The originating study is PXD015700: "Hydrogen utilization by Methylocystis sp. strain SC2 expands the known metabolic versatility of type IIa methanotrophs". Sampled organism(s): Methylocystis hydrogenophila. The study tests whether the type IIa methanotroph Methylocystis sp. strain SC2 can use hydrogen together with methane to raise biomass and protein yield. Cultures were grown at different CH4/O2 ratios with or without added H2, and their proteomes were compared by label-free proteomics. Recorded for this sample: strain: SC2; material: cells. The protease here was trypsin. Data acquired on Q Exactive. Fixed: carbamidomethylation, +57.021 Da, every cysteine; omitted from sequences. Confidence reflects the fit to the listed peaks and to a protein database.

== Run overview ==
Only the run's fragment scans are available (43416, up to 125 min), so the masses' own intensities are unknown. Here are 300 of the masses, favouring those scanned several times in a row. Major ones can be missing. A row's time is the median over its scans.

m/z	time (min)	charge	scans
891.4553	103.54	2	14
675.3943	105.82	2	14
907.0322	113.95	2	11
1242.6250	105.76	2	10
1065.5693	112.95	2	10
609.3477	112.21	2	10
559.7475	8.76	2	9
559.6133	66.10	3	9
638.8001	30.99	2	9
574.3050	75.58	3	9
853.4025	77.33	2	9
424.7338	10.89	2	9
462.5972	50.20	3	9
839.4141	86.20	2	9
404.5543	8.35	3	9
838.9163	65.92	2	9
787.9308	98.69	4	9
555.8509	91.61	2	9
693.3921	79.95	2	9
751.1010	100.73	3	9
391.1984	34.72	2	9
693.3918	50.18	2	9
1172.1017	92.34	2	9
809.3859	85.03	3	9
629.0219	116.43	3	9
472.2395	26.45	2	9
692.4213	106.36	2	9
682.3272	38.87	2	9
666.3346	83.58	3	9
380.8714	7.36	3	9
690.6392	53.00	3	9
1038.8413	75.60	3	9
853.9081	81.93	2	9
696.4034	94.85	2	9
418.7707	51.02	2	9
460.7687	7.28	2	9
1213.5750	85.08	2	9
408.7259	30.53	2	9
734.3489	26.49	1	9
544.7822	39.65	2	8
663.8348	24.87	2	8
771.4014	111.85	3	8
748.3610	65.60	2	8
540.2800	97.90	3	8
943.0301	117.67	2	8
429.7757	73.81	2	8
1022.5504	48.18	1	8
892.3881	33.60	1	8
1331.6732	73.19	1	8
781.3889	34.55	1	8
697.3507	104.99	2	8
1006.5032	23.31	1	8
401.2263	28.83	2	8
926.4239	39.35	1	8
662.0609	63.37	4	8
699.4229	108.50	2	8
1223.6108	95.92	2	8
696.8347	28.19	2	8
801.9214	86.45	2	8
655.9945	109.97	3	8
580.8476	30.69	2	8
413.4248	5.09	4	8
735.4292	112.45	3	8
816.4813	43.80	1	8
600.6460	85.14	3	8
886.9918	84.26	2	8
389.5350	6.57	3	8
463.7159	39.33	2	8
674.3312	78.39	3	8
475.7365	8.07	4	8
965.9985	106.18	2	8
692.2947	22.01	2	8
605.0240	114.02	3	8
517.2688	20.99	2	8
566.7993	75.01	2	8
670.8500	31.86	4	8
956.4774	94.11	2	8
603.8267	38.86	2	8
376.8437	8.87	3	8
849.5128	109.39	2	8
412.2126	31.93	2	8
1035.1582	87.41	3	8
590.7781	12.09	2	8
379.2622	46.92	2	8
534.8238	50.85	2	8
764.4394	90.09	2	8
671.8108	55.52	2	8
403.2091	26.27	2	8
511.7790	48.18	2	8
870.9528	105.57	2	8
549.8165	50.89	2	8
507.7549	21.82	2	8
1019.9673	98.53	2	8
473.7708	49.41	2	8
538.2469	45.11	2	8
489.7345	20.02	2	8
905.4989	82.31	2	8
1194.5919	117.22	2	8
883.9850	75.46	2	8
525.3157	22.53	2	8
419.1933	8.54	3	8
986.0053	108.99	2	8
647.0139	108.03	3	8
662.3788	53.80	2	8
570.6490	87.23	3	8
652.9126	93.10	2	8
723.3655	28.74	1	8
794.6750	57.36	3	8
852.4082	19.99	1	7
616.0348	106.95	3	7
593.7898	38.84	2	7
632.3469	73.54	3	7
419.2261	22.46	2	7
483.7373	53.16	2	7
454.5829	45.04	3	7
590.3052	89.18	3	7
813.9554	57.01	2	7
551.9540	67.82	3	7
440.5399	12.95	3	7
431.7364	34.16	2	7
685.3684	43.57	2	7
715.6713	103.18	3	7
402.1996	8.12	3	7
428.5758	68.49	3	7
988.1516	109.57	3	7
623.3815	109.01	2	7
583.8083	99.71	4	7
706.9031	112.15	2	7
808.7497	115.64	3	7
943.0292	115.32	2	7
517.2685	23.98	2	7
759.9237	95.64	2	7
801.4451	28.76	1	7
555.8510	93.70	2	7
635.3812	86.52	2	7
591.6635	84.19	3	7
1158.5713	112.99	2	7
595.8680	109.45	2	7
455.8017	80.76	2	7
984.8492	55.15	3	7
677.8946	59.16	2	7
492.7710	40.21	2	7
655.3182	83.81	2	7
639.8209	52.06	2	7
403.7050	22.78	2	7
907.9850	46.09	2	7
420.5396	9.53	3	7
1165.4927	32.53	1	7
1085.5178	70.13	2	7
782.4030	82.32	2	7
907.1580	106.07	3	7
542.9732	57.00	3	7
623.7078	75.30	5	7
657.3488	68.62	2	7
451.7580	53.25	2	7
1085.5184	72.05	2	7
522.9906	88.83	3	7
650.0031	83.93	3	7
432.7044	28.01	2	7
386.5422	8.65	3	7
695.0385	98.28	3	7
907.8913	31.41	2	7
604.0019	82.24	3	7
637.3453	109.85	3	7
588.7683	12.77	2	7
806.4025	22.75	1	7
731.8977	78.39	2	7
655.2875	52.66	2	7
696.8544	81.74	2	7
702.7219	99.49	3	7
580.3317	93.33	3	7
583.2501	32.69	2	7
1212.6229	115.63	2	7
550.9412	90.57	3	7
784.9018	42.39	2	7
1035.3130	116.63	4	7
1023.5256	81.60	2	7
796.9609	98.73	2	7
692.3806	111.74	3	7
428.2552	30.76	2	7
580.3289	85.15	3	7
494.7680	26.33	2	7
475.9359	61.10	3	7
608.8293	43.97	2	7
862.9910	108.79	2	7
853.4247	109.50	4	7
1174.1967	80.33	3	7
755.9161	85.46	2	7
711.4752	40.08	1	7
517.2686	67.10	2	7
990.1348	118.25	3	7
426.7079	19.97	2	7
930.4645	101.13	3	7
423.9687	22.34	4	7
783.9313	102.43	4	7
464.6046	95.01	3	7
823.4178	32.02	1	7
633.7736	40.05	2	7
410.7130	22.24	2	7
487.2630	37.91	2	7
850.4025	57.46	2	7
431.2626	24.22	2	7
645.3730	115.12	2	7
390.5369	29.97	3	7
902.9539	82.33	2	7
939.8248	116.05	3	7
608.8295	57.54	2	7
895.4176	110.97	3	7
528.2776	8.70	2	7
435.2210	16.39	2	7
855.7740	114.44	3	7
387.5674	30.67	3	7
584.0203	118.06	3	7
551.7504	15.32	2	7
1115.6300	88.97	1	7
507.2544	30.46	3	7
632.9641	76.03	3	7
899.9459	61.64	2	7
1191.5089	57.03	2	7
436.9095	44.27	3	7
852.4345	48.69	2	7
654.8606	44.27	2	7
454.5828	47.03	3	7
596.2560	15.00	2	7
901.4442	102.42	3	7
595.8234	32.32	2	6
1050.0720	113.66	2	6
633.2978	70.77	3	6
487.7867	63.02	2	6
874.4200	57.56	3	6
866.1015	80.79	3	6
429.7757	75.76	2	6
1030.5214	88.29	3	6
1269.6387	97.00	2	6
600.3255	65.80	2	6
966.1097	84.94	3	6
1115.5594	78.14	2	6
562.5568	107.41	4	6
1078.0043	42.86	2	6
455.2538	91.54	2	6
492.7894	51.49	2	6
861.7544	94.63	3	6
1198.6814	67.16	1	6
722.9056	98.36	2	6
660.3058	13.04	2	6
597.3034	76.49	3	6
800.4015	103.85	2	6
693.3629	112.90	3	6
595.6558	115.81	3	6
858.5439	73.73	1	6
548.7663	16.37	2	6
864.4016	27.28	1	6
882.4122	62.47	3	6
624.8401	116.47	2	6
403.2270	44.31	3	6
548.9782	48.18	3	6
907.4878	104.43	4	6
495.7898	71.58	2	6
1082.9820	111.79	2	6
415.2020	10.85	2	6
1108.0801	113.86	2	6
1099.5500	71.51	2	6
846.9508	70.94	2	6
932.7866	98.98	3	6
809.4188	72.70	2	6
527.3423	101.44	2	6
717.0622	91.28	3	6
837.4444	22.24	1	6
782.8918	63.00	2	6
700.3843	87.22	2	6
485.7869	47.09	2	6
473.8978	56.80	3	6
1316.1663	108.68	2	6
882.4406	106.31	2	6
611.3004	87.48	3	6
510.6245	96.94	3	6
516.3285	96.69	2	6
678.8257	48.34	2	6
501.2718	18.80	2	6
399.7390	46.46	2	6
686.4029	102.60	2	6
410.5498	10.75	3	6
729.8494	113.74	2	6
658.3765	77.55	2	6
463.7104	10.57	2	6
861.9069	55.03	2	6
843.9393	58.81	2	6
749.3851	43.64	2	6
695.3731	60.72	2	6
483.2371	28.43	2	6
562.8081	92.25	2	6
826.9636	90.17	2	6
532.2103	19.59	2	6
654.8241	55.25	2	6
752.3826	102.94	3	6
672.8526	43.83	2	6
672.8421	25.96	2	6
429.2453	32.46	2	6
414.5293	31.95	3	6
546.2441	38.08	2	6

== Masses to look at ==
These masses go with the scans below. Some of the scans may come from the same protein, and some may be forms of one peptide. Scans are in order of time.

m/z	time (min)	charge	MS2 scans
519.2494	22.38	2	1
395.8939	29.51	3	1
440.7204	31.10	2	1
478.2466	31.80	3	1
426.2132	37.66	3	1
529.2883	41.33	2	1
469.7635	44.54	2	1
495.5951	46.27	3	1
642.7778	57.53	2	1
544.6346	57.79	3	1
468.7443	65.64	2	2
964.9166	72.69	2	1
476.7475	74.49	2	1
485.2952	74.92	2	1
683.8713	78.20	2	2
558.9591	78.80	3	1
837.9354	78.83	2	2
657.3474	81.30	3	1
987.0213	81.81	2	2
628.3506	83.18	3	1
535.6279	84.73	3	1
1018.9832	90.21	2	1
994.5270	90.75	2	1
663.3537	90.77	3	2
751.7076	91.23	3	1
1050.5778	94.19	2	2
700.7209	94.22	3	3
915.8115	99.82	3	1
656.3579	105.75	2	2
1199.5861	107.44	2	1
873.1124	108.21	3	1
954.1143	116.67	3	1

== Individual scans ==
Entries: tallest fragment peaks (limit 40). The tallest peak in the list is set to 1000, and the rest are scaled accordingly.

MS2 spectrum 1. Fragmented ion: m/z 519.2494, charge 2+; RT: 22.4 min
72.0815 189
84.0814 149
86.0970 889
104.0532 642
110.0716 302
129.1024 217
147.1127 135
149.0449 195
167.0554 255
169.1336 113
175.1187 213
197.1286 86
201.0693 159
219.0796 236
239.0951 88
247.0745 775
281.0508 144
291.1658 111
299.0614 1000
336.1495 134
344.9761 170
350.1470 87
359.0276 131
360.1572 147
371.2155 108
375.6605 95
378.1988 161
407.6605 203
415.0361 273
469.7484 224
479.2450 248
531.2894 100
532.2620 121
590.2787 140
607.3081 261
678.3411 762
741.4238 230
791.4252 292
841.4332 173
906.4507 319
Annotation: 147.1127 is y1, 291.1658 is y3, 378.1988 is y4, 479.2450 is y5, 607.3081 is y6, 678.3411 is y7, 791.4252 is y8, 906.4507 is y9, 247.0745 is b2, 360.1572 is b3, 129.1024 is y1-H2O, 590.2787 is y6-NH3, 219.0796 is a2, 84.0814 is Imm-K-NH3, 86.0970 is Imm-L/I, 104.0532 is Imm-M
First choice: MDIAQTSSGK
Est. probability: 99%
Runners-up: none found

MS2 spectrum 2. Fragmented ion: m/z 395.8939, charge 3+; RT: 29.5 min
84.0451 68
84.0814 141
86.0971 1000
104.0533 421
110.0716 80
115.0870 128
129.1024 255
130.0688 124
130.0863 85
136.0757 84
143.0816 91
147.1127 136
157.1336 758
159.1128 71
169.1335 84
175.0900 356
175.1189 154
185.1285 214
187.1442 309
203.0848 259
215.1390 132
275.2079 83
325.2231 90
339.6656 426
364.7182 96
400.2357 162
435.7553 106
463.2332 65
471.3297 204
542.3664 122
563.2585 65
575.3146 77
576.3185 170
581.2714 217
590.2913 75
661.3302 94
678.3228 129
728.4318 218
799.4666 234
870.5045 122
Annotation: 147.1127 is y1, 275.2079 is y2, 471.3297 is y4, 542.3664 is y5, 728.4318 is y7, 364.7182 is y7^2, 799.4666 is y8, 400.2357 is y8^2, 870.5045 is y9, 435.7553 is y9^2, 185.1285 is b2, 129.1024 is y1-H2O, 130.0863 is y1-NH3, 157.1336 is a2, 115.0870 is AA-CO internal, 143.0816 is AA internal, 175.0900 is MA-CO internal, 203.0848 is MA internal, 325.2231 is PVK internal, 84.0451 is Imm-E-H2O, 84.0814 is Imm-K-NH3, 86.0971 is Imm-L/I, 104.0533 is Imm-M
First choice: ALMAAGEAPVKK
Est. probability: 99%
Runners-up: none found

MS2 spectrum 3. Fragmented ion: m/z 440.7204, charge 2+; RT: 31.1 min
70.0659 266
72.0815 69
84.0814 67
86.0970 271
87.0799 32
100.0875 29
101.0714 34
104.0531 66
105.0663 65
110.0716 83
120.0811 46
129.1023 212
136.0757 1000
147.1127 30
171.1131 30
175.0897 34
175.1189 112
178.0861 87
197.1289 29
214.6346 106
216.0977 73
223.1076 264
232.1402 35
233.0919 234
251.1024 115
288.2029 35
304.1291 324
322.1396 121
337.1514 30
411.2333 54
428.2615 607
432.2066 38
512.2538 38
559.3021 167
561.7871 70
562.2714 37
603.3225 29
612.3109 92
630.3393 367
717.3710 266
Annotation: 175.1189 is y1, 232.1402 is y2, 428.2615 is y4, 214.6346 is y4^2, 559.3021 is y5, 630.3393 is y6, 717.3710 is y7, 251.1024 is b2, 322.1396 is b3, 411.2333 is y4-NH3, 233.0919 is b2-H2O, 304.1291 is b3-H2O, 223.1076 is a2, 432.2066 is p-NH3^2, 197.1289 is PV internal, 70.0659 is Imm-P, 72.0815 is Imm-V, 104.0531 is Imm-M, 136.0757 is Imm-Y
First choice: YSAMPVGR
Est. probability: 99%
Runners-up: none found

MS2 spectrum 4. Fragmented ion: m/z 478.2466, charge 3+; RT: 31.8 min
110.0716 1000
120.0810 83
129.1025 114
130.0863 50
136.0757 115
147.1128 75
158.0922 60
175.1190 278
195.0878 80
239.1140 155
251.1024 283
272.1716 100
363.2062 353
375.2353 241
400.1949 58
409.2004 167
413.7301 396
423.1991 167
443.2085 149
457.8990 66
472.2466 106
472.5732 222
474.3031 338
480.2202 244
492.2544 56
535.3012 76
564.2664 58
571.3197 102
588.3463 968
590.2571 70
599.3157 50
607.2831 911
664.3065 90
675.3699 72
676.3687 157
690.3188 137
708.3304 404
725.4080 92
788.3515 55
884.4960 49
Annotation: 175.1190 is y1, 375.2353 is y3, 474.3031 is y4, 588.3463 is y5, 725.4080 is y6, 363.2062 is y6^2, 413.7301 is y7^2, 492.2544 is b4, 607.2831 is b5, 708.3304 is b6, 423.1991 is b7^2, 480.2202 is b8^2, 158.0922 is y1-NH3, 571.3197 is y5-NH3, 590.2571 is b5-NH3, 690.3188 is b6-H2O, 564.2664 is b10-H2O^2, 472.2466 is p-H2O^3, 472.5732 is p-NH3^3, 239.1140 is TH internal, 110.0716 is Imm-H, 120.0810 is Imm-F
First choice: RTSFDTHNVSIR
Est. probability: 99%
Runners-up: none found

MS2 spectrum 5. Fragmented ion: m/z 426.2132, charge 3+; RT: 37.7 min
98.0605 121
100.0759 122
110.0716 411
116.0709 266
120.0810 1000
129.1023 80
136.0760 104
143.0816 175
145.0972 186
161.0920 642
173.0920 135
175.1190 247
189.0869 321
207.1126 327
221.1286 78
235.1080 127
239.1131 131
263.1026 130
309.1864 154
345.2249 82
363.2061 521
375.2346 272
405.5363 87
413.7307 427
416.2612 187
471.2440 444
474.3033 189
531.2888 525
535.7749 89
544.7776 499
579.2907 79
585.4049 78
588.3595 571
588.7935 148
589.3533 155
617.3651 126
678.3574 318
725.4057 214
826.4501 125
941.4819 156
Compared with scan 4, this peptide measures about 156.10 Da lighter. The peaks in common include that scan's y1, y3, y4, y6, y6^2 and y7^2.
Annotation: 175.1190 is y1, 375.2346 is y3, 474.3033 is y4, 725.4057 is y6, 363.2061 is y6^2, 826.4501 is y7, 413.7307 is y7^2, 941.4819 is y8, 471.2440 is y8^2, 544.7776 is y9^2, 189.0869 is b2, 535.7749 is y9-H2O^2, 579.2907 is y10-H2O^2, 161.0920 is a2, 207.1126 is SF-CO internal, 235.1080 is SF internal, 239.1131 is TH internal, 263.1026 is FD internal, 110.0716 is Imm-H, 120.0810 is Imm-F
First choice: TSFDTHNVSIR
Est. probability: 99%
Runners-up: none found

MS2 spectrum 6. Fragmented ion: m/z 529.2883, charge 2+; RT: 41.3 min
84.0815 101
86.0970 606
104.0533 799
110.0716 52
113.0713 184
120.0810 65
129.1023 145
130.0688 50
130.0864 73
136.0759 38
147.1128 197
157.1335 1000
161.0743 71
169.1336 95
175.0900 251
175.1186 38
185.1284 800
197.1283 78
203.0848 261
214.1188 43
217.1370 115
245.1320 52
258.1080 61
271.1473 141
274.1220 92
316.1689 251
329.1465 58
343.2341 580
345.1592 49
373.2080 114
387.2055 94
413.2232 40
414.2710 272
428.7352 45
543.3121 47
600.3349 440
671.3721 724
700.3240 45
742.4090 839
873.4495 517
Relative to scan 2, the neutral mass is about 128.10 Da lighter. Shared peaks include scan 2's b2 and y1. Shifted by that mass: that scan's y4 to 343.2341 (y3 here), y5 to 414.2710 (y4 here), y7 to 600.3349 (y6 here), y8 to 671.3721 (y7 here), y9 to 742.4090 (y8 here).
Annotation: 147.1128 is y1, 343.2341 is y3, 414.2710 is y4, 543.3121 is y5, 600.3349 is y6, 671.3721 is y7, 742.4090 is y8, 873.4495 is y9, 185.1284 is b2, 316.1689 is b3, 387.2055 is b4, 129.1023 is y1-H2O, 130.0864 is y1-NH3, 157.1335 is a2, 169.1336 is PV-CO internal, 175.0900 is MA-CO internal, 197.1283 is PV internal, 203.0848 is MA internal, 217.1370 is LM-CO internal, 245.1320 is LM internal, 258.1080 is AGE internal, 274.1220 is MAA internal, 329.1465 is AAGE internal, 84.0815 is Imm-K-NH3, 86.0970 is Imm-L/I, 104.0533 is Imm-M
First choice: ALMAAGEAPVK
Est. probability: 99%
Runners-up: none found

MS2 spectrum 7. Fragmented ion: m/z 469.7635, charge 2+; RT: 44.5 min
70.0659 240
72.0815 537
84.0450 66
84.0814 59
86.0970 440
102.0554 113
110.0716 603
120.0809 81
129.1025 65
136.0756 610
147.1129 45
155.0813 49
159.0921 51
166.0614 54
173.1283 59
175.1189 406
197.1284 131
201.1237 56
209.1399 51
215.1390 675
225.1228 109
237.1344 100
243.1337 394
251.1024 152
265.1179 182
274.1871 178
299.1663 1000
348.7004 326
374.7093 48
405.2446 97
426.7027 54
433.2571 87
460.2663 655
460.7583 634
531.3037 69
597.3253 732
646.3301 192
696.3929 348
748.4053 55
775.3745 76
Annotation: 175.1189 is y1, 274.1871 is y2, 460.2663 is y3, 597.3253 is y4, 299.1663 is y4^2, 696.3929 is y5, 348.7004 is y5^2, 405.2446 is y6^2, 243.1337 is b2, 225.1228 is b2-H2O, 102.0554 is a1, 215.1390 is a2, 460.7583 is p-H2O^2, 209.1399 is VH-CO internal, 237.1344 is VH internal, 72.0815 is Imm-V, 84.0450 is Imm-E-H2O, 86.0970 is Imm-L/I, 110.0716 is Imm-H, 159.0921 is Imm-W
First choice: ELVHWVR
Est. probability: 99%
Runners-up: none found

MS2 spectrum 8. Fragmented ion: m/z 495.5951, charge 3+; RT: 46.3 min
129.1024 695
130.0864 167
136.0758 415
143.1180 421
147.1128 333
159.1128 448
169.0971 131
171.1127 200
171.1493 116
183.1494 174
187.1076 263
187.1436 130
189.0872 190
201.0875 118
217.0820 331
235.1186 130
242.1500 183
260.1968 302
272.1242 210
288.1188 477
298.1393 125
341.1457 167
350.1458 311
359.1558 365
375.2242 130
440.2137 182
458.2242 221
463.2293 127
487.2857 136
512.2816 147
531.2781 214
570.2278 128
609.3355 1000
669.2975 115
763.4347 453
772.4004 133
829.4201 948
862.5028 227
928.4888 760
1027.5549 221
Annotation: 147.1128 is y1, 260.1968 is y2, 375.2242 is y3, 512.2816 is y4, 609.3355 is y5, 772.4004 is y6, 829.4201 is y7, 928.4888 is y8, 1027.5549 is y9, 187.1076 is b2, 458.2242 is b5, 129.1024 is y1-H2O, 130.0864 is y1-NH3, 169.0971 is b2-H2O, 298.1393 is b3-H2O, 440.2137 is b5-H2O, 159.1128 is a2, 143.1180 is AV-CO internal, 171.1127 is AV internal, 189.0872 is SE-CO internal, 201.0875 is EA internal, 217.0820 is SE internal, 235.1186 is PH internal, 242.1500 is AAV internal, 272.1242 is EAA internal, 288.1188 is SEA internal, 350.1458 is PHD internal, 359.1558 is SEAA internal, 463.2293 is PHDI internal, 136.0758 is Imm-Y
First choice: VSEAAVVGYPHDIK
Est. probability: 75%
Runners-up: VSEAAVVGYPHDLK (prob. 20%)

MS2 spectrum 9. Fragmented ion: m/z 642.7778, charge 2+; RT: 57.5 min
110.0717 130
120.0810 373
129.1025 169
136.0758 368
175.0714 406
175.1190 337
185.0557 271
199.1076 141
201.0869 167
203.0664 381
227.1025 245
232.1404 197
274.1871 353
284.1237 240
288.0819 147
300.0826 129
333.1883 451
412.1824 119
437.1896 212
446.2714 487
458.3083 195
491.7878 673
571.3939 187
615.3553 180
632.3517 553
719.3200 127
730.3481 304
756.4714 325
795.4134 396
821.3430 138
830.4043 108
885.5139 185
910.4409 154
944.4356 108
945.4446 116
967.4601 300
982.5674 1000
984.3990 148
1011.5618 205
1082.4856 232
Annotation: 175.1190 is y1, 232.1404 is y2, 333.1883 is y3, 446.2714 is y4, 632.3517 is y5, 795.4134 is y6, 910.4409 is y7, 967.4601 is y8, 1082.4856 is y9, 203.0664 is b2, 185.0557 is b2-H2O, 300.0826 is b3-H2O, 175.0714 is a2, 288.0819 is DGD internal, 136.0758 is Imm-Y
First choice: DSDGDYWITGR
Est. probability: 99%
Runners-up: none found

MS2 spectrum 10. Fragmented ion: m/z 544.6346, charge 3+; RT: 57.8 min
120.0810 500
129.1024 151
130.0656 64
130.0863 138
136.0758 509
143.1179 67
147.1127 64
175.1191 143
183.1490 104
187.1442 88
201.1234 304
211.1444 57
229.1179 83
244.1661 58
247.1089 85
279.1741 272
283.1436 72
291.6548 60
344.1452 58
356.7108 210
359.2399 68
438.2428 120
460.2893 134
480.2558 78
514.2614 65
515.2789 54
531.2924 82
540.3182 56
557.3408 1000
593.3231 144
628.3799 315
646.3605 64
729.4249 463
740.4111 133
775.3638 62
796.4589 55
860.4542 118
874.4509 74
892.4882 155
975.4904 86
Annotation: 175.1191 is y1, 359.2399 is y3, 460.2893 is y4, 557.3408 is y5, 279.1741 is y5^2, 628.3799 is y6, 729.4249 is y7, 892.4882 is y8, 480.2558 is b4, 740.4111 is b6, 540.3182 is y5-NH3, 201.1234 is DI-CO internal, 229.1179 is DI internal, 120.0810 is Imm-F, 136.0758 is Imm-Y
First choice: HKVDIFYTAPTAIR
Est. probability: 99%
Runners-up: none found

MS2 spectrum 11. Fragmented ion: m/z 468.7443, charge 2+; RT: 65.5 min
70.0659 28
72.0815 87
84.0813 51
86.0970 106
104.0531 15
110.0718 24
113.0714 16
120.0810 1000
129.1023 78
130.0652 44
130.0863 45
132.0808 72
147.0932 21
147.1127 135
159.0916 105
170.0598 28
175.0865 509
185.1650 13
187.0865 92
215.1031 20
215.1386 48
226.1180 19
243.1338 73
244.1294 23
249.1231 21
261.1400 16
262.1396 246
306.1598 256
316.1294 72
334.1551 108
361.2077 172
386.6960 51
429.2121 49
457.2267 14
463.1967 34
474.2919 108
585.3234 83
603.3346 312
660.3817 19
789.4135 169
Annotation: 147.1127 is y1, 262.1396 is y2, 361.2077 is y3, 474.2919 is y4, 603.3346 is y5, 789.4135 is y6, 334.1551 is b2, 463.1967 is b3, 129.1023 is y1-H2O, 130.0863 is y1-NH3, 244.1294 is y2-H2O, 585.3234 is y5-H2O, 386.6960 is y6-NH3^2, 306.1598 is a2, 215.1031 is VD internal, 215.1386 is EI-CO internal, 243.1338 is EI internal, 316.1294 is WE internal, 429.2121 is WEI internal, 457.2267 is EIVD internal, 72.0815 is Imm-V, 84.0813 is Imm-K-NH3, 86.0970 is Imm-L/I, 120.0810 is Imm-F, 159.0916 is Imm-W
First choice: FWEIVDK
Est. probability: 99%
Runners-up: none found

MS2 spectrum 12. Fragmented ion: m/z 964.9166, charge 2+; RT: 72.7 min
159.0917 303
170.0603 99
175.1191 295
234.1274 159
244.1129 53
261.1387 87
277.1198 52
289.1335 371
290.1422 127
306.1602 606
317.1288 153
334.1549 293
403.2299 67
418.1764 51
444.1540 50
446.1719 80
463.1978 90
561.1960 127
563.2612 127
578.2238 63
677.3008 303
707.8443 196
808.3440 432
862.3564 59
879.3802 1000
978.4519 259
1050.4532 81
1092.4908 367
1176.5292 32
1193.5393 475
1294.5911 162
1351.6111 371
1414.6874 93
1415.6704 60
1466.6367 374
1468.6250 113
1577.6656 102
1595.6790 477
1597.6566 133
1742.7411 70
Annotation: 175.1191 is y1, 290.1422 is y2, 403.2299 is y3, 563.2612 is y4, 677.3008 is y5, 808.3440 is y6, 879.3802 is y7, 978.4519 is y8, 1092.4908 is y9, 1193.5393 is y10, 1294.5911 is y11, 1351.6111 is y12, 1466.6367 is y13, 1595.6790 is y14, 1742.7411 is y15, 334.1549 is b2, 463.1978 is b3, 578.2238 is b4, 1050.4532 is b9, 862.3564 is y7-NH3, 1577.6656 is y14-H2O, 306.1602 is a2, 277.1198 is FE internal, 317.1288 is AMN internal, 159.0917 is Imm-W
First choice: WFEDGTTNVAMNCIDR
Est. probability: 99%
Runners-up: none found

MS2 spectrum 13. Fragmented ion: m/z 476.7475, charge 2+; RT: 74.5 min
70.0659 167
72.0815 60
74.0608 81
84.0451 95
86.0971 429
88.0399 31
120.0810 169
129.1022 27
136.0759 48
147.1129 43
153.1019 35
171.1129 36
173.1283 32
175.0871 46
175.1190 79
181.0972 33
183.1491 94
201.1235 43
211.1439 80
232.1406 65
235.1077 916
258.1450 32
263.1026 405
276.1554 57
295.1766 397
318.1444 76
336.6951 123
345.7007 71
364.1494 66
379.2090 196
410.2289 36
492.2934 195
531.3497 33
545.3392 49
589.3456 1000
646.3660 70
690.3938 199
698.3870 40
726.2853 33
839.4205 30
Annotation: 175.1190 is y1, 232.1406 is y2, 379.2090 is y3, 492.2934 is y4, 589.3456 is y5, 295.1766 is y5^2, 690.3938 is y6, 345.7007 is y6^2, 263.1026 is b2, 364.1494 is b3, 336.6951 is y6-H2O^2, 410.2289 is y7-H2O^2, 88.0399 is a1, 235.1077 is a2, 183.1491 is PL-CO internal, 211.1439 is PL internal, 70.0659 is Imm-P, 74.0608 is Imm-T, 86.0971 is Imm-L/I, 120.0810 is Imm-F
First choice: DFTPLFGR
Est. probability: 65%
Runners-up: DFTPIFGR (prob. 35%)

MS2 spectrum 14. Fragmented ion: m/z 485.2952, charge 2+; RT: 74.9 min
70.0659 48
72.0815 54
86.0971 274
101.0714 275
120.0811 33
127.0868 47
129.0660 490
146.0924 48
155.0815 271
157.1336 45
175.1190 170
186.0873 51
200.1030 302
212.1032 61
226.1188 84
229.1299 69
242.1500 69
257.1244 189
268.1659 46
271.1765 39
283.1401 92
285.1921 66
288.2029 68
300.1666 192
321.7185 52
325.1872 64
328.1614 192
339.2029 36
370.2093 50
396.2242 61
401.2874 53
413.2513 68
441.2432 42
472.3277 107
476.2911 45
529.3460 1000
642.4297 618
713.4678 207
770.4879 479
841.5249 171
Annotation: 175.1190 is y1, 288.2029 is y2, 401.2874 is y3, 472.3277 is y4, 529.3460 is y5, 642.4297 is y6, 321.7185 is y6^2, 713.4678 is y7, 770.4879 is y8, 841.5249 is y9, 129.0660 is b2, 200.1030 is b3, 257.1244 is b4, 328.1614 is b5, 441.2432 is b6, 271.1765 is y2-NH3, 101.0714 is a2, 229.1299 is a4, 300.1666 is a5, 413.2513 is a6, 476.2911 is p-H2O^2, 242.1500 is GAL internal, 86.0971 is Imm-L/I
First choice: GAAGALGALLR
Est. probability: 99%
Runners-up: none found

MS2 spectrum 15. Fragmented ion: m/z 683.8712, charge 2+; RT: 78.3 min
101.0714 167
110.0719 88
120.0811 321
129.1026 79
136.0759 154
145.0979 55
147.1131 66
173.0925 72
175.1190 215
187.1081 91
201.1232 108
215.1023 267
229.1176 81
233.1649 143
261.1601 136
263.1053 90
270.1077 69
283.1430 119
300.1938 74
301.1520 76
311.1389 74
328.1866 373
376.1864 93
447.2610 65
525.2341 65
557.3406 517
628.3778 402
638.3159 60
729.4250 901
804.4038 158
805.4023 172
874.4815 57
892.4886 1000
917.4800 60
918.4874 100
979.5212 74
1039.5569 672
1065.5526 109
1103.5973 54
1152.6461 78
Relative to scan 10, the neutral mass is about 265.15 Da lighter. Recurring here: that scan's y1, y5, y6, y7 and y8. Moved by the same mass: that scan's b4 to 215.1023 (b2 here).
Annotation: 175.1190 is y1, 557.3406 is y5, 628.3778 is y6, 729.4250 is y7, 892.4886 is y8, 1039.5569 is y9, 1152.6461 is y10, 215.1023 is b2, 328.1866 is b3, 638.3159 is b5, 874.4815 is y8-H2O, 187.1081 is a2, 300.1938 is a3, 145.0979 is TA-CO internal, 173.0925 is TA internal, 201.1232 is DI-CO internal, 229.1176 is DI internal, 233.1649 is IF-CO internal, 261.1601 is IF internal, 283.1430 is FY-CO internal, 311.1389 is FY internal, 376.1864 is DIF internal, 120.0811 is Imm-F, 136.0759 is Imm-Y
First choice: VDIFYTAPTAIR
Est. probability: 99%
Runners-up: none found

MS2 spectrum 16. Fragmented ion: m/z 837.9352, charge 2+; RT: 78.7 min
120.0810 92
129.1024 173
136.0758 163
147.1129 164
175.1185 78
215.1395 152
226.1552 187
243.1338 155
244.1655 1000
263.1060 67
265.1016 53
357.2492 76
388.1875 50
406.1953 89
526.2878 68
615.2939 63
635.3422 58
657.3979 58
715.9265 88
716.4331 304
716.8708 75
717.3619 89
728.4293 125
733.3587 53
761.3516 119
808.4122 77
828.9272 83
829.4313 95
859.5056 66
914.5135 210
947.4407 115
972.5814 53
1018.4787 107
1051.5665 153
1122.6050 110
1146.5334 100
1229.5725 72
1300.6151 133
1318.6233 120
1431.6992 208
Annotation: 147.1129 is y1, 244.1655 is y2, 357.2492 is y3, 657.3979 is y7, 728.4293 is y8, 914.5135 is y9, 1051.5665 is y10, 526.2878 is y10^2, 1122.6050 is y11, 635.3422 is y12^2, 716.8708 is y13^2, 243.1338 is b2, 406.1953 is b3, 947.4407 is b7, 1018.4787 is b8, 1146.5334 is b10, 1318.6233 is b12, 1431.6992 is b13, 129.1024 is y1-H2O, 226.1552 is y2-H2O, 388.1875 is b3-H2O, 1229.5725 is b11-H2O, 615.2939 is b11-H2O^2, 1300.6151 is b12-H2O, 215.1395 is a2, 828.9272 is p-H2O^2, 120.0810 is Imm-F, 136.0758 is Imm-Y, 829.4313 is p-H2O^2 iso1
First choice: EIYFAHWAGATALPK
Est. probability: 99%
Runners-up: none found

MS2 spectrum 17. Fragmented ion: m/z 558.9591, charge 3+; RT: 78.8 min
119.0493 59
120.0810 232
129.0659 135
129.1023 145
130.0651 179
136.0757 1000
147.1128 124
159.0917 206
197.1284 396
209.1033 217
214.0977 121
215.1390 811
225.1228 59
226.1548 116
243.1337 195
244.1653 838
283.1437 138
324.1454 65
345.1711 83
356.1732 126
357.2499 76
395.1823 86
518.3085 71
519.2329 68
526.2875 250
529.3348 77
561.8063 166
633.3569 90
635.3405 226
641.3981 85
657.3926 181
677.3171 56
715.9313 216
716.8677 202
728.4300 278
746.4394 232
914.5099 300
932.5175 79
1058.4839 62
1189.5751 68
The same neutral mass as scan 16, in a different charge state and at about the same time. The peaks in common include that scan's y2, y3, y7, y8, y9, y10^2, y12^2 and y13^2.
Annotation: 147.1128 is y1, 244.1653 is y2, 357.2499 is y3, 529.3348 is y5, 657.3926 is y7, 728.4300 is y8, 914.5099 is y9, 526.2875 is y10^2, 561.8063 is y11^2, 635.3405 is y12^2, 716.8677 is y13^2, 243.1337 is b2, 129.1023 is y1-H2O, 226.1548 is y2-H2O, 225.1228 is b2-H2O, 215.1390 is a2, 129.0659 is AG internal, 209.1033 is AH internal, 324.1454 is HW internal, 356.1732 is FAH internal, 395.1823 is AHW internal, 519.2329 is YFAH internal, 120.0810 is Imm-F, 136.0757 is Imm-Y, 159.0917 is Imm-W
First choice: EIYFAHWAGATALPK
Est. probability: 99%
Runners-up: none found

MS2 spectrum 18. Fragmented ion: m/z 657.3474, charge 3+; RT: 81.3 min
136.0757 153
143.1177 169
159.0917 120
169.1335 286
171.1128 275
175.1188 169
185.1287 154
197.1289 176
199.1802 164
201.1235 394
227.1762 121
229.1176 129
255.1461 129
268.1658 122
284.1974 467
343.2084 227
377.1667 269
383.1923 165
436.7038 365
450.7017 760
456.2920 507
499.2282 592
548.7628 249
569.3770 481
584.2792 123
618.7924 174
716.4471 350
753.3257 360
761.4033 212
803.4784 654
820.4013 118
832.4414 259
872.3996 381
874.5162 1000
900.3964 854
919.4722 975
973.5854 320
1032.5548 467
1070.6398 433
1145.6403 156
Annotation: 175.1188 is y1, 343.2084 is y3, 456.2920 is y4, 569.3770 is y5, 716.4471 is y6, 803.4784 is y7, 874.5162 is y8, 973.5854 is y9, 1070.6398 is y10, 753.3257 is b6, 377.1667 is b6^2, 900.3964 is b7, 450.7017 is b7^2, 499.2282 is b8^2, 548.7628 is b9^2, 584.2792 is b10^2, 255.1461 is y2-NH3, 618.7924 is b11-H2O^2, 872.3996 is a7, 143.1177 is VA-CO internal, 169.1335 is PV-CO internal, 171.1128 is VA internal, 185.1287 is IA internal, 197.1289 is PV internal, 199.1802 is LI-CO internal, 227.1762 is LI internal, 268.1658 is PVA internal
First choice: THRDENFPVASFLIAPR
Est. probability: 99%
Runners-up: none found

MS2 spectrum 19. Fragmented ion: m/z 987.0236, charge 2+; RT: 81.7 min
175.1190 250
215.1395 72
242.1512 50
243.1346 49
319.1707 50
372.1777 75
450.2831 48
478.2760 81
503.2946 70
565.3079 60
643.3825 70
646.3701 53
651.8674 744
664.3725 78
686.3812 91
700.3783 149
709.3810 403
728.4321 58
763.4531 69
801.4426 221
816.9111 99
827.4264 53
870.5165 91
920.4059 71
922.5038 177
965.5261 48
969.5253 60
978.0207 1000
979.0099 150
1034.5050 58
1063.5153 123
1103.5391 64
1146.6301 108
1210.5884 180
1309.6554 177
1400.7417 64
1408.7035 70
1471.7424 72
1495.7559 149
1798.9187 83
Annotation: 175.1190 is y1, 503.2946 is y5, 1063.5153 is y11, 1210.5884 is y12, 1309.6554 is y13, 1408.7035 is y14, 1495.7559 is y15, 816.9111 is y16^2, 242.1512 is b3, 478.2760 is b5, 565.3079 is b6, 664.3725 is b7, 763.4531 is b8, 1798.9187 is b19, 646.3701 is b7-H2O, 450.2831 is a5, 978.0207 is p-H2O^2
First choice: IGAVHSVVFGGFSPDSLAGR
Est. probability: 90%
Runners-up: none found

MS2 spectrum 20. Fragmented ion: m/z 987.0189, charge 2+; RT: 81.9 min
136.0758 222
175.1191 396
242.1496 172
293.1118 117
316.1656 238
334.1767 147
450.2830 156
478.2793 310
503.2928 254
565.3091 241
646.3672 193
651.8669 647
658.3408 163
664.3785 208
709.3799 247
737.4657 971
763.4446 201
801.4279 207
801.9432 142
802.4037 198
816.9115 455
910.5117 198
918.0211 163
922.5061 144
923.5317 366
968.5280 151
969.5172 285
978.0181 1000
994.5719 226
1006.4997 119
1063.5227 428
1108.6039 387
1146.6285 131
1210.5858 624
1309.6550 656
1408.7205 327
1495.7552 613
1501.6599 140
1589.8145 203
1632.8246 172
The same precursor as scan 19 and at about the same time. The peaks in common include that scan's y1, y5, y11, y12, y13, y14, y15 and y16^2.
Annotation: 175.1191 is y1, 503.2928 is y5, 802.4037 is y8, 1006.4997 is y10, 1063.5227 is y11, 1210.5858 is y12, 1309.6550 is y13, 1408.7205 is y14, 1495.7552 is y15, 1632.8246 is y16, 816.9115 is y16^2, 242.1496 is b3, 478.2793 is b5, 565.3091 is b6, 664.3785 is b7, 763.4446 is b8, 910.5117 is b9, 646.3672 is b7-H2O, 450.2830 is a5, 978.0181 is p-H2O^2
First choice: IGAVHSVVFGGFSPDSLAGR
Est. probability: 99%
Runners-up: none found

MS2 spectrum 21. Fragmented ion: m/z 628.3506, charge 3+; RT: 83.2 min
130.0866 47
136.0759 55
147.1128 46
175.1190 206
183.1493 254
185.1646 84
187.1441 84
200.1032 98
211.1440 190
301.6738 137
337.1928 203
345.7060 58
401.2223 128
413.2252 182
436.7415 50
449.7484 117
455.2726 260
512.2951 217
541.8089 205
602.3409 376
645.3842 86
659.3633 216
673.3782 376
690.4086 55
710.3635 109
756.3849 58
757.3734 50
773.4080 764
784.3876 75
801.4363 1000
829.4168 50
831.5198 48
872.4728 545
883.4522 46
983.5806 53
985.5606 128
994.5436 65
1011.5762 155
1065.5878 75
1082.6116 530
Annotation: 175.1190 is y1, 413.2252 is y3, 512.2951 is y4, 659.3633 is y5, 773.4080 is y6, 872.4728 is y7, 436.7415 is y7^2, 985.5606 is y8, 1082.6116 is y9, 541.8089 is y9^2, 455.2726 is b4, 602.3409 is b5, 301.6738 is b5^2, 673.3782 is b6, 337.1928 is b6^2, 801.4363 is b7, 401.2223 is b7^2, 449.7484 is b8^2, 1011.5762 is b9, 756.3849 is y6-NH3, 1065.5878 is y9-NH3, 994.5436 is b9-NH3, 645.3842 is a6, 983.5806 is a9, 183.1493 is PL-CO internal, 200.1032 is AQ internal, 211.1440 is PL internal
First choice: RGQLFAQPLVNFVTHR
Est. probability: 99%
Runners-up: none found

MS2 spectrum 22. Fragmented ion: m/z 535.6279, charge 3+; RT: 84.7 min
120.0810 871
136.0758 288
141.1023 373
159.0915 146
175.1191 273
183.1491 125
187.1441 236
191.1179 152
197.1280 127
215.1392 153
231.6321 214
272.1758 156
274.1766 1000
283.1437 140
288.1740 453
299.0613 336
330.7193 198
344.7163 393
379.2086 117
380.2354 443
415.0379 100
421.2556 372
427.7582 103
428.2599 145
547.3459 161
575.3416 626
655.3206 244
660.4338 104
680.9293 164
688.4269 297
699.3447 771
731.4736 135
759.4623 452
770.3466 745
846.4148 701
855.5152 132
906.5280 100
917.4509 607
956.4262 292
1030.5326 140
Annotation: 175.1191 is y1, 421.2556 is y3, 699.3447 is y5, 846.4148 is y6, 917.4509 is y7, 1030.5326 is y8, 231.6321 is b4^2, 575.3416 is b5, 288.1740 is b5^2, 688.4269 is b6, 344.7163 is b6^2, 759.4623 is b7, 380.2354 is b7^2, 906.5280 is b8, 547.3459 is a5, 660.4338 is a6, 120.0810 is Imm-F, 136.0758 is Imm-Y
First choice: HRAPILAFYDFVR
Est. probability: 99%
Runners-up: none found
Another precursor seems to contribute: IWDFEGFR/2 at m/z 535.26, with 379.2086 is y3, 655.3206 is y5, 770.3466 is y6, 956.4262 is y7

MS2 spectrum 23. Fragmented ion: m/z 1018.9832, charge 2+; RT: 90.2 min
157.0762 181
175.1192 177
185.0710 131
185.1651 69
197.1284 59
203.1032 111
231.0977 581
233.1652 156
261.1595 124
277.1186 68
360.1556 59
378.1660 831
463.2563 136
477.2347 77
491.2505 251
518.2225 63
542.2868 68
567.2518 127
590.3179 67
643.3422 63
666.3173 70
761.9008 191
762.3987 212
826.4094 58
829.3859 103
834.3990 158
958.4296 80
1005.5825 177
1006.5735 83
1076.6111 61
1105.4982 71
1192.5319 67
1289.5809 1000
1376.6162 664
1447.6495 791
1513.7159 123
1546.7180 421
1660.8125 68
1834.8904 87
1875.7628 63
Annotation: 175.1192 is y1, 567.2518 is y4, 666.3173 is y5, 829.3859 is y6, 958.4296 is y7, 1105.4982 is y8, 1192.5319 is y9, 1289.5809 is y10, 1376.6162 is y11, 1447.6495 is y12, 1546.7180 is y13, 231.0977 is b2, 378.1660 is b3, 491.2505 is b4, 590.3179 is b5, 360.1556 is b3-H2O, 643.3422 is b6-H2O, 203.1032 is a2, 463.2563 is a4, 233.1652 is FI-CO internal, 261.1595 is FI internal, 277.1186 is EF internal
First choice: TEFIVASPSFEYVYNDR
Est. probability: 99%
Runners-up: none found

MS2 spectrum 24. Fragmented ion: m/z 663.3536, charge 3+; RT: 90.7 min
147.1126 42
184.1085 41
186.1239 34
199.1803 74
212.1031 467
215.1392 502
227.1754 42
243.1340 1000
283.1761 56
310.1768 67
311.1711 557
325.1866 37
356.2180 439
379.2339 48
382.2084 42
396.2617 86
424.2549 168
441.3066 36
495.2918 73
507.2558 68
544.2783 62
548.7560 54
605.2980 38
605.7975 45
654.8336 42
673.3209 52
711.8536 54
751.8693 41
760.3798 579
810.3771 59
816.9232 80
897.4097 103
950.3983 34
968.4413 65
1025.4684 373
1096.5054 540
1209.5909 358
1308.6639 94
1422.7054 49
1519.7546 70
Annotation: 147.1126 is y1, 310.1768 is y2, 544.2783 is y4, 673.3209 is y5, 810.3771 is y6, 897.4097 is y7, 968.4413 is y8, 1025.4684 is y9, 1096.5054 is y10, 548.7560 is y10^2, 1209.5909 is y11, 605.2980 is y11^2, 1308.6639 is y12, 654.8336 is y12^2, 1422.7054 is y13, 711.8536 is y13^2, 1519.7546 is y14, 760.3798 is y14^2, 816.9232 is y15^2, 243.1340 is b2, 356.2180 is b3, 751.8693 is y14-NH3^2, 215.1392 is a2, 184.1085 is PN-CO internal, 199.1803 is LL-CO internal, 212.1031 is PN internal, 227.1754 is LL internal, 311.1711 is PNV internal, 325.1866 is LPN internal, 424.2549 is LPNV internal, 495.2918 is PNVIA internal, 605.7975 is y11^2 iso1
First choice: IELLPNVIAGASHESFYK
Est. probability: 99%
Runners-up: none found

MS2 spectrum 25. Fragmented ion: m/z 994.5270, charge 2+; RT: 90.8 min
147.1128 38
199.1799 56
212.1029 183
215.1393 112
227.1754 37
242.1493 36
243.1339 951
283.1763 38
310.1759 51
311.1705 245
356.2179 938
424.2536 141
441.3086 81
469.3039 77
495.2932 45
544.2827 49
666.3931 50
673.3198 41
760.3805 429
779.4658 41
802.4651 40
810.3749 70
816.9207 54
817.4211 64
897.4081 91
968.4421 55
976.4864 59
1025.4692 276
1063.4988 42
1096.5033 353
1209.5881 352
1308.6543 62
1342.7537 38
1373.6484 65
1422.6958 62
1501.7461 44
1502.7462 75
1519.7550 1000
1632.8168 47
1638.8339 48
The same neutral mass as scan 24, at another charge and at about the same time. Shared peaks include that scan's y9, y10, y11, y12, y13, y14, y14^2 and y15^2.
Annotation: 147.1128 is y1, 310.1759 is y2, 544.2827 is y4, 673.3198 is y5, 810.3749 is y6, 897.4081 is y7, 968.4421 is y8, 1025.4692 is y9, 1096.5033 is y10, 1209.5881 is y11, 1308.6543 is y12, 1422.6958 is y13, 1519.7550 is y14, 760.3805 is y14^2, 816.9207 is y15^2, 243.1339 is b2, 356.2179 is b3, 469.3039 is b4, 779.4658 is b7, 1501.7461 is y14-H2O, 215.1393 is a2, 441.3086 is a4, 199.1799 is LL-CO internal, 212.1029 is PN internal, 227.1754 is LL internal, 242.1493 is IAG internal, 311.1705 is PNV internal, 424.2536 is LPNV internal, 495.2932 is PNVIA internal, 817.4211 is y15^2 iso1, 1502.7462 is y14-H2O iso1
First choice: IELLPNVIAGASHESFYK
Est. probability: 99%
Runners-up: none found

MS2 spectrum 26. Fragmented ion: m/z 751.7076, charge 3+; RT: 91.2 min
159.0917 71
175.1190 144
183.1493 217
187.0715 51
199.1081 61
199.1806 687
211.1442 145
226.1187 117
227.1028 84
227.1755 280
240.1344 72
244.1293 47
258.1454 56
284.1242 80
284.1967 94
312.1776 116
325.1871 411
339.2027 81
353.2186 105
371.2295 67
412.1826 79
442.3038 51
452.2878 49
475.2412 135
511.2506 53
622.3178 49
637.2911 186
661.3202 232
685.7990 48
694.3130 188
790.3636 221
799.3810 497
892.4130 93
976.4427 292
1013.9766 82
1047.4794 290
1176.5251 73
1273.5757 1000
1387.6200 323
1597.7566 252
Annotation: 175.1190 is y1, 312.1776 is y2, 475.2412 is y3, 661.3202 is y4, 790.3636 is y5, 976.4427 is y6, 1047.4794 is y7, 1176.5251 is y8, 1273.5757 is y9, 637.2911 is y9^2, 1387.6200 is y10, 694.3130 is y10^2, 1597.7566 is y12, 799.3810 is y12^2, 892.4130 is y14^2, 1013.9766 is y17^2, 227.1755 is b2, 284.1967 is b3, 371.2295 is b4, 685.7990 is y10-NH3^2, 353.2186 is b4-H2O, 452.2878 is b5-H2O, 199.1806 is a2, 183.1493 is PI-CO internal, 187.0715 is GE internal, 199.1081 is EP-CO internal, 211.1442 is PI internal, 226.1187 is GSV-H2O internal, 227.1028 is EP internal, 240.1344 is LGS-H2O internal, 244.1293 is GSV internal, 258.1454 is LGS internal, 284.1242 is GEP internal, 325.1871 is PIN internal, 412.1826 is NPEA internal, 622.3178 is PINPEA internal, 159.0917 is Imm-W
First choice: LLGSVGEPINPEAWEWYHR
Est. probability: 99%
Runners-up: none found

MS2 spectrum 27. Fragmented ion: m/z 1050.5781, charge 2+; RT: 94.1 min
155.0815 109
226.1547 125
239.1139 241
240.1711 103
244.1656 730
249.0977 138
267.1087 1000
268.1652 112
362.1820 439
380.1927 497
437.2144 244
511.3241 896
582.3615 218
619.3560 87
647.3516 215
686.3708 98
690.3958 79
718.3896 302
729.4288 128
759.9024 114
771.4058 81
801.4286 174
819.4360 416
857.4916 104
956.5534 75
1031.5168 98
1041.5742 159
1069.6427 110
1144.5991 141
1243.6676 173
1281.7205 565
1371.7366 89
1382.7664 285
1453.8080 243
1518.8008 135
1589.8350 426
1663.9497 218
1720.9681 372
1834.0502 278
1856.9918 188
Annotation: 244.1656 is y2, 511.3241 is y5, 582.3615 is y6, 729.4288 is y7, 857.4916 is y8, 956.5534 is y9, 1069.6427 is y10, 1281.7205 is y12, 1382.7664 is y13, 1453.8080 is y14, 1663.9497 is y16, 1720.9681 is y17, 1834.0502 is y18, 267.1087 is b2, 380.1927 is b3, 437.2144 is b4, 647.3516 is b6, 718.3896 is b7, 819.4360 is b8, 1031.5168 is b10, 1144.5991 is b11, 1243.6676 is b12, 1371.7366 is b13, 686.3708 is b13^2, 1518.8008 is b14, 759.9024 is b14^2, 1589.8350 is b15, 1856.9918 is b18, 226.1547 is y2-H2O, 249.0977 is b2-H2O, 362.1820 is b3-H2O, 801.4286 is b8-H2O, 239.1139 is a2, 619.3560 is a6, 690.3958 is a7, 1041.5742 is p-H2O^2, 155.0815 is GP internal, 268.1652 is IGP internal
First choice: HEIGPIATPDIVQFAPGLPK
Est. probability: 99%
Runners-up: none found

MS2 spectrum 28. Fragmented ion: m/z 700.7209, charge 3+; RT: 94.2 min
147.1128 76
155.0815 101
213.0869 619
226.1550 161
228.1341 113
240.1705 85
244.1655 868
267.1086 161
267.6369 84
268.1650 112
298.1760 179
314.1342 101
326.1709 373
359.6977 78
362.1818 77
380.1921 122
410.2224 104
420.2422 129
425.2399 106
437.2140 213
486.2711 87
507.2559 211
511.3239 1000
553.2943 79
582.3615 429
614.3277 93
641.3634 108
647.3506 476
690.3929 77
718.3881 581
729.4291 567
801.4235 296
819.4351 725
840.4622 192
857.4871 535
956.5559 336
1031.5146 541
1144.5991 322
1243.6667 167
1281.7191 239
Same neutral mass as scan 27, in a different charge state and at about the same time. The peaks in common include scan 27's b12, y2, y5, y6, y7, y8, y9 and y12.
Annotation: 147.1128 is y1, 244.1655 is y2, 511.3239 is y5, 582.3615 is y6, 729.4291 is y7, 857.4871 is y8, 956.5559 is y9, 1281.7191 is y12, 641.3634 is y12^2, 267.1086 is b2, 380.1921 is b3, 437.2140 is b4, 267.6369 is b5^2, 647.3506 is b6, 718.3881 is b7, 359.6977 is b7^2, 819.4351 is b8, 410.2224 is b8^2, 1031.5146 is b10, 1144.5991 is b11, 1243.6667 is b12, 226.1550 is y2-H2O, 840.4622 is y8-NH3, 362.1818 is b3-H2O, 801.4235 is b8-H2O, 507.2559 is b10-H2O^2, 690.3929 is a7, 155.0815 is GP internal, 213.0869 is PD internal, 228.1341 is VQ internal, 268.1650 is IGP internal, 314.1342 is TPD internal, 326.1709 is PDI internal, 425.2399 is PDIV internal, 553.2943 is PDIVQ internal
First choice: HEIGPIATPDIVQFAPGLPK
Est. probability: 99%
Runners-up: none found

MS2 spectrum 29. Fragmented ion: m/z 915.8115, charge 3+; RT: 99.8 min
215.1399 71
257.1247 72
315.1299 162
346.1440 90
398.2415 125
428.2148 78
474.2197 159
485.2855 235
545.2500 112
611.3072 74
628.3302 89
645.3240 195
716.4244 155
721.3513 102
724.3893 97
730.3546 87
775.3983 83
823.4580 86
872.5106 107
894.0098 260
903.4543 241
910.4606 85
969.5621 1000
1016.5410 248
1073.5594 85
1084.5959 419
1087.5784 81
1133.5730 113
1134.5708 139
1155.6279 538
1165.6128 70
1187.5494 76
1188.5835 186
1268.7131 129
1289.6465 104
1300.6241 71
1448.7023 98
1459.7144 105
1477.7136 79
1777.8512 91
Annotation: 716.4244 is y6, 872.5106 is y8, 969.5621 is y9, 485.2855 is y9^2, 1084.5959 is y10, 1155.6279 is y11, 1268.7131 is y12, 628.3302 is b6, 775.3983 is b7, 903.4543 is b9, 1016.5410 is b10, 1073.5594 is b11, 1188.5835 is b12, 1289.6465 is b13, 645.3240 is b13^2, 1477.7136 is b15, 611.3072 is b6-NH3, 1459.7144 is b15-H2O, 730.3546 is b15-H2O^2, 215.1399 is TL internal
First choice: KIAEGEFGALGDTSTLADPGVVEELVK
Est. probability: 99%
Runners-up: none found

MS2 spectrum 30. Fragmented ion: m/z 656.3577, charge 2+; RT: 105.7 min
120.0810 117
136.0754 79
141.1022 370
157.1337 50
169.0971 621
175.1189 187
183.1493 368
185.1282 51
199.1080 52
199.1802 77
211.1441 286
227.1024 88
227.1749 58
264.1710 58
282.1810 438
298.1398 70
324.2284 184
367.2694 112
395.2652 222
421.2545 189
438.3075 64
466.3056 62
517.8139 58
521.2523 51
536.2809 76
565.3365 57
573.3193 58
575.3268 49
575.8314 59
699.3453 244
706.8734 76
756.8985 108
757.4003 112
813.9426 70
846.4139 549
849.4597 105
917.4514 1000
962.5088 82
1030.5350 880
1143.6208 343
Compared with scan 22, this peptide measures about 293.16 Da lighter. Shared peaks include scan 22's y1, y3, y5, y6, y7 and y8. Moved by the same mass: scan 22's b5 to 282.1810 (b3 here), b6 to 395.2652 (b4 here), b7 to 466.3056 (b5 here).
Annotation: 175.1189 is y1, 421.2545 is y3, 536.2809 is y4, 699.3453 is y5, 846.4139 is y6, 917.4514 is y7, 1030.5350 is y8, 1143.6208 is y9, 169.0971 is b2, 282.1810 is b3, 395.2652 is b4, 466.3056 is b5, 264.1710 is b3-H2O, 141.1022 is a2, 367.2694 is a4, 438.3075 is a5, 157.1337 is LA-CO internal, 183.1493 is PI-CO internal, 185.1282 is LA internal, 199.1802 is IL-CO internal, 211.1441 is PI internal, 227.1749 is IL internal, 324.2284 is PIL internal, 120.0810 is Imm-F, 136.0754 is Imm-Y
First choice: APILAFYDFVR
Est. probability: 99%
Runners-up: none found

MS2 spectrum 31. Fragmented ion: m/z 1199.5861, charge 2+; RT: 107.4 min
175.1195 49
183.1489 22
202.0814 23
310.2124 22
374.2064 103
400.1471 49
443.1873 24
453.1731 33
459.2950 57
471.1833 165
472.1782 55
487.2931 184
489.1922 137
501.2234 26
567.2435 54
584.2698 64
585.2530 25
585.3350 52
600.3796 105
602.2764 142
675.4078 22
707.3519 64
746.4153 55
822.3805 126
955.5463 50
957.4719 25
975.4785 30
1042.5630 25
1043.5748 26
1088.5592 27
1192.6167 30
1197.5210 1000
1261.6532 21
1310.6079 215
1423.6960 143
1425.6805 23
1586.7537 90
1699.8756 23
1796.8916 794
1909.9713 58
Annotation: nothing assigned
First choice: none found

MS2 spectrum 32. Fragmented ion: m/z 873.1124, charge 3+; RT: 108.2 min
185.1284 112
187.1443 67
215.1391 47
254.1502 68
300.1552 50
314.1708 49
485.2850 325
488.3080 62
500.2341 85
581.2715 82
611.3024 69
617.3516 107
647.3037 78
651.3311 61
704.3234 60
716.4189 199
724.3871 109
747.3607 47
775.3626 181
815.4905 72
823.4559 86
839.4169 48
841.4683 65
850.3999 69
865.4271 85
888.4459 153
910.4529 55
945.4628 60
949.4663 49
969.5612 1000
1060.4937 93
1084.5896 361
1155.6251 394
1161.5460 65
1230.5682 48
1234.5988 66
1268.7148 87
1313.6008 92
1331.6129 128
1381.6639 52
Against scan 29, the neutral mass is about 128.10 Da lighter. Recurring here: scan 29's y6, y9, y9^2, y10, y11 and y12. Shifted by that mass: that scan's b6 to 500.2341 (b5 here), b7 to 647.3037 (b6 here), b9 to 775.3626 (b8 here), b10 to 888.4459 (b9 here), b11 to 945.4628 (b10 here).
Annotation: 488.3080 is y4, 617.3516 is y5, 716.4189 is y6, 815.4905 is y7, 969.5612 is y9, 485.2850 is y9^2, 1084.5896 is y10, 1155.6251 is y11, 1268.7148 is y12, 185.1284 is b2, 314.1708 is b3, 500.2341 is b5, 647.3037 is b6, 704.3234 is b7, 775.3626 is b8, 888.4459 is b9, 945.4628 is b10, 1060.4937 is b11, 1161.5460 is b12, 1230.5682 is b13-H2O, 1331.6129 is b14-H2O, 187.1443 is TL-CO internal, 215.1391 is TL internal, 254.1502 is PGV internal, 300.1552 is LAD internal, 611.3024 is PGVVEE internal
First choice: IAEGEFGALGDTSTLADPGVVEELVK
Est. probability: 99%
Runners-up: none found

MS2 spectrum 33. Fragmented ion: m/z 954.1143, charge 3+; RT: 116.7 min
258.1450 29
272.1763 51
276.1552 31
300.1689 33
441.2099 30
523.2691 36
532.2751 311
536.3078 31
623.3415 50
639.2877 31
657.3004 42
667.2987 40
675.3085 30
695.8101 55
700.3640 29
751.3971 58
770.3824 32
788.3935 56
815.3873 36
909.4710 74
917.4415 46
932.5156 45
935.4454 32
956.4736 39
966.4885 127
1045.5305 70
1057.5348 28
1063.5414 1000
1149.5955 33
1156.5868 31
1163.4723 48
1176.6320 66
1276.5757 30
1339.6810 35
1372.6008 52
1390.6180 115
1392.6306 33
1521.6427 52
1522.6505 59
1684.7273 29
Annotation: nothing assigned
First choice: none found

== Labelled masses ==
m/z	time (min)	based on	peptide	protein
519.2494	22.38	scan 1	MDIAQTSSGK	hpnC
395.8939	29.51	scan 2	ALMAAGEAPVKK	acs
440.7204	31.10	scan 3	YSAMPVGR	hpnC
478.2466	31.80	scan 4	RTSFDTHNVSIR	acs
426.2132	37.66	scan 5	TSFDTHNVSIR	acs
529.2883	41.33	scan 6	ALMAAGEAPVK	acs
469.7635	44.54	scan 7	ELVHWVR	acs
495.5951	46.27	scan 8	VSEAAVVGYPHDIK (I or L uncertain)	acs
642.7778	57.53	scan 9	DSDGDYWITGR	acs
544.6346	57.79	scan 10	HKVDIFYTAPTAIR	acs
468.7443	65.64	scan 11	FWEIVDK	acs
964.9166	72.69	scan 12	WFEDGTTNVAMNCIDR	acs
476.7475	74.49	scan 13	DFTPLFGR (I or L uncertain)	Glycosyltransferase family 8 protein (A0ABX6EKU6)
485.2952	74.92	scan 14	GAAGALGALLR	hpnC
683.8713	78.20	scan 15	VDIFYTAPTAIR	acs
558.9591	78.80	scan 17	EIYFAHWAGATALPK	Glycosyltransferase family 8 protein (A0ABX6EKU6)
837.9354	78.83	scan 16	EIYFAHWAGATALPK	Glycosyltransferase family 8 protein (A0ABX6EKU6)
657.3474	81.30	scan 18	THRDENFPVASFLIAPR	hpnC
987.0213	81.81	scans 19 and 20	IGAVHSVVFGGFSPDSLAGR	acs
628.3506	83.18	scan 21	RGQLFAQPLVNFVTHR	Glycosyltransferase family 8 protein (A0ABX6EKU6)
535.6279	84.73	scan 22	HRAPILAFYDFVR	hpnC
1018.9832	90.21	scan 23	TEFIVASPSFEYVYNDR	Glycosyltransferase family 8 protein (A0ABX6EKU6)
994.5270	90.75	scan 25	IELLPNVIAGASHESFYK	Glycosyltransferase family 8 protein (A0ABX6EKU6)
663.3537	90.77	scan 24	IELLPNVIAGASHESFYK	Glycosyltransferase family 8 protein (A0ABX6EKU6)
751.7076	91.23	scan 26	LLGSVGEPINPEAWEWYHR	acs
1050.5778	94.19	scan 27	HEIGPIATPDIVQFAPGLPK	acs
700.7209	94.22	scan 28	HEIGPIATPDIVQFAPGLPK	acs
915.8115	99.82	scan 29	KIAEGEFGALGDTSTLADPGVVEELVK	acs
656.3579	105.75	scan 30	APILAFYDFVR	hpnC
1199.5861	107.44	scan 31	not assigned	-
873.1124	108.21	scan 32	IAEGEFGALGDTSTLADPGVVEELVK	acs
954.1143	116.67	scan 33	not assigned	-

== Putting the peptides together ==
- Scans 1, 3, 14, 18, 22 and 30: 6 peptides of Squalene synthase HpnC (hpnC, A0A3G8M0D5, Methylocystis rosea). These scans cover residues 1-40, 123-130 and 268-278 of its 300 residues.
- Scans 2, 4, 5, 6, 7, 8, 9, 10, 11, 12, 15, 19, 20, 26, 27, 28, 29 and 32: 16 peptides of Acetyl-coenzyme A synthetase (acs, A0ABX6EJQ9, Methylocystis rosea). These scans cover residues 56-83, 154-173, 338-370, 378-396, 501-511, 538-551, 574-600 and 613-639 of its 644 residues.
- Scans 13, 16, 17, 21, 23, 24 and 25: 5 peptides of Glycosyltransferase family 8 protein (F7D13_14420, A0ABX6EKU6, Methylocystis rosea). These scans cover residues 152-159, 165-181, 228-243, 248-265 and 283-297 of its 318 residues.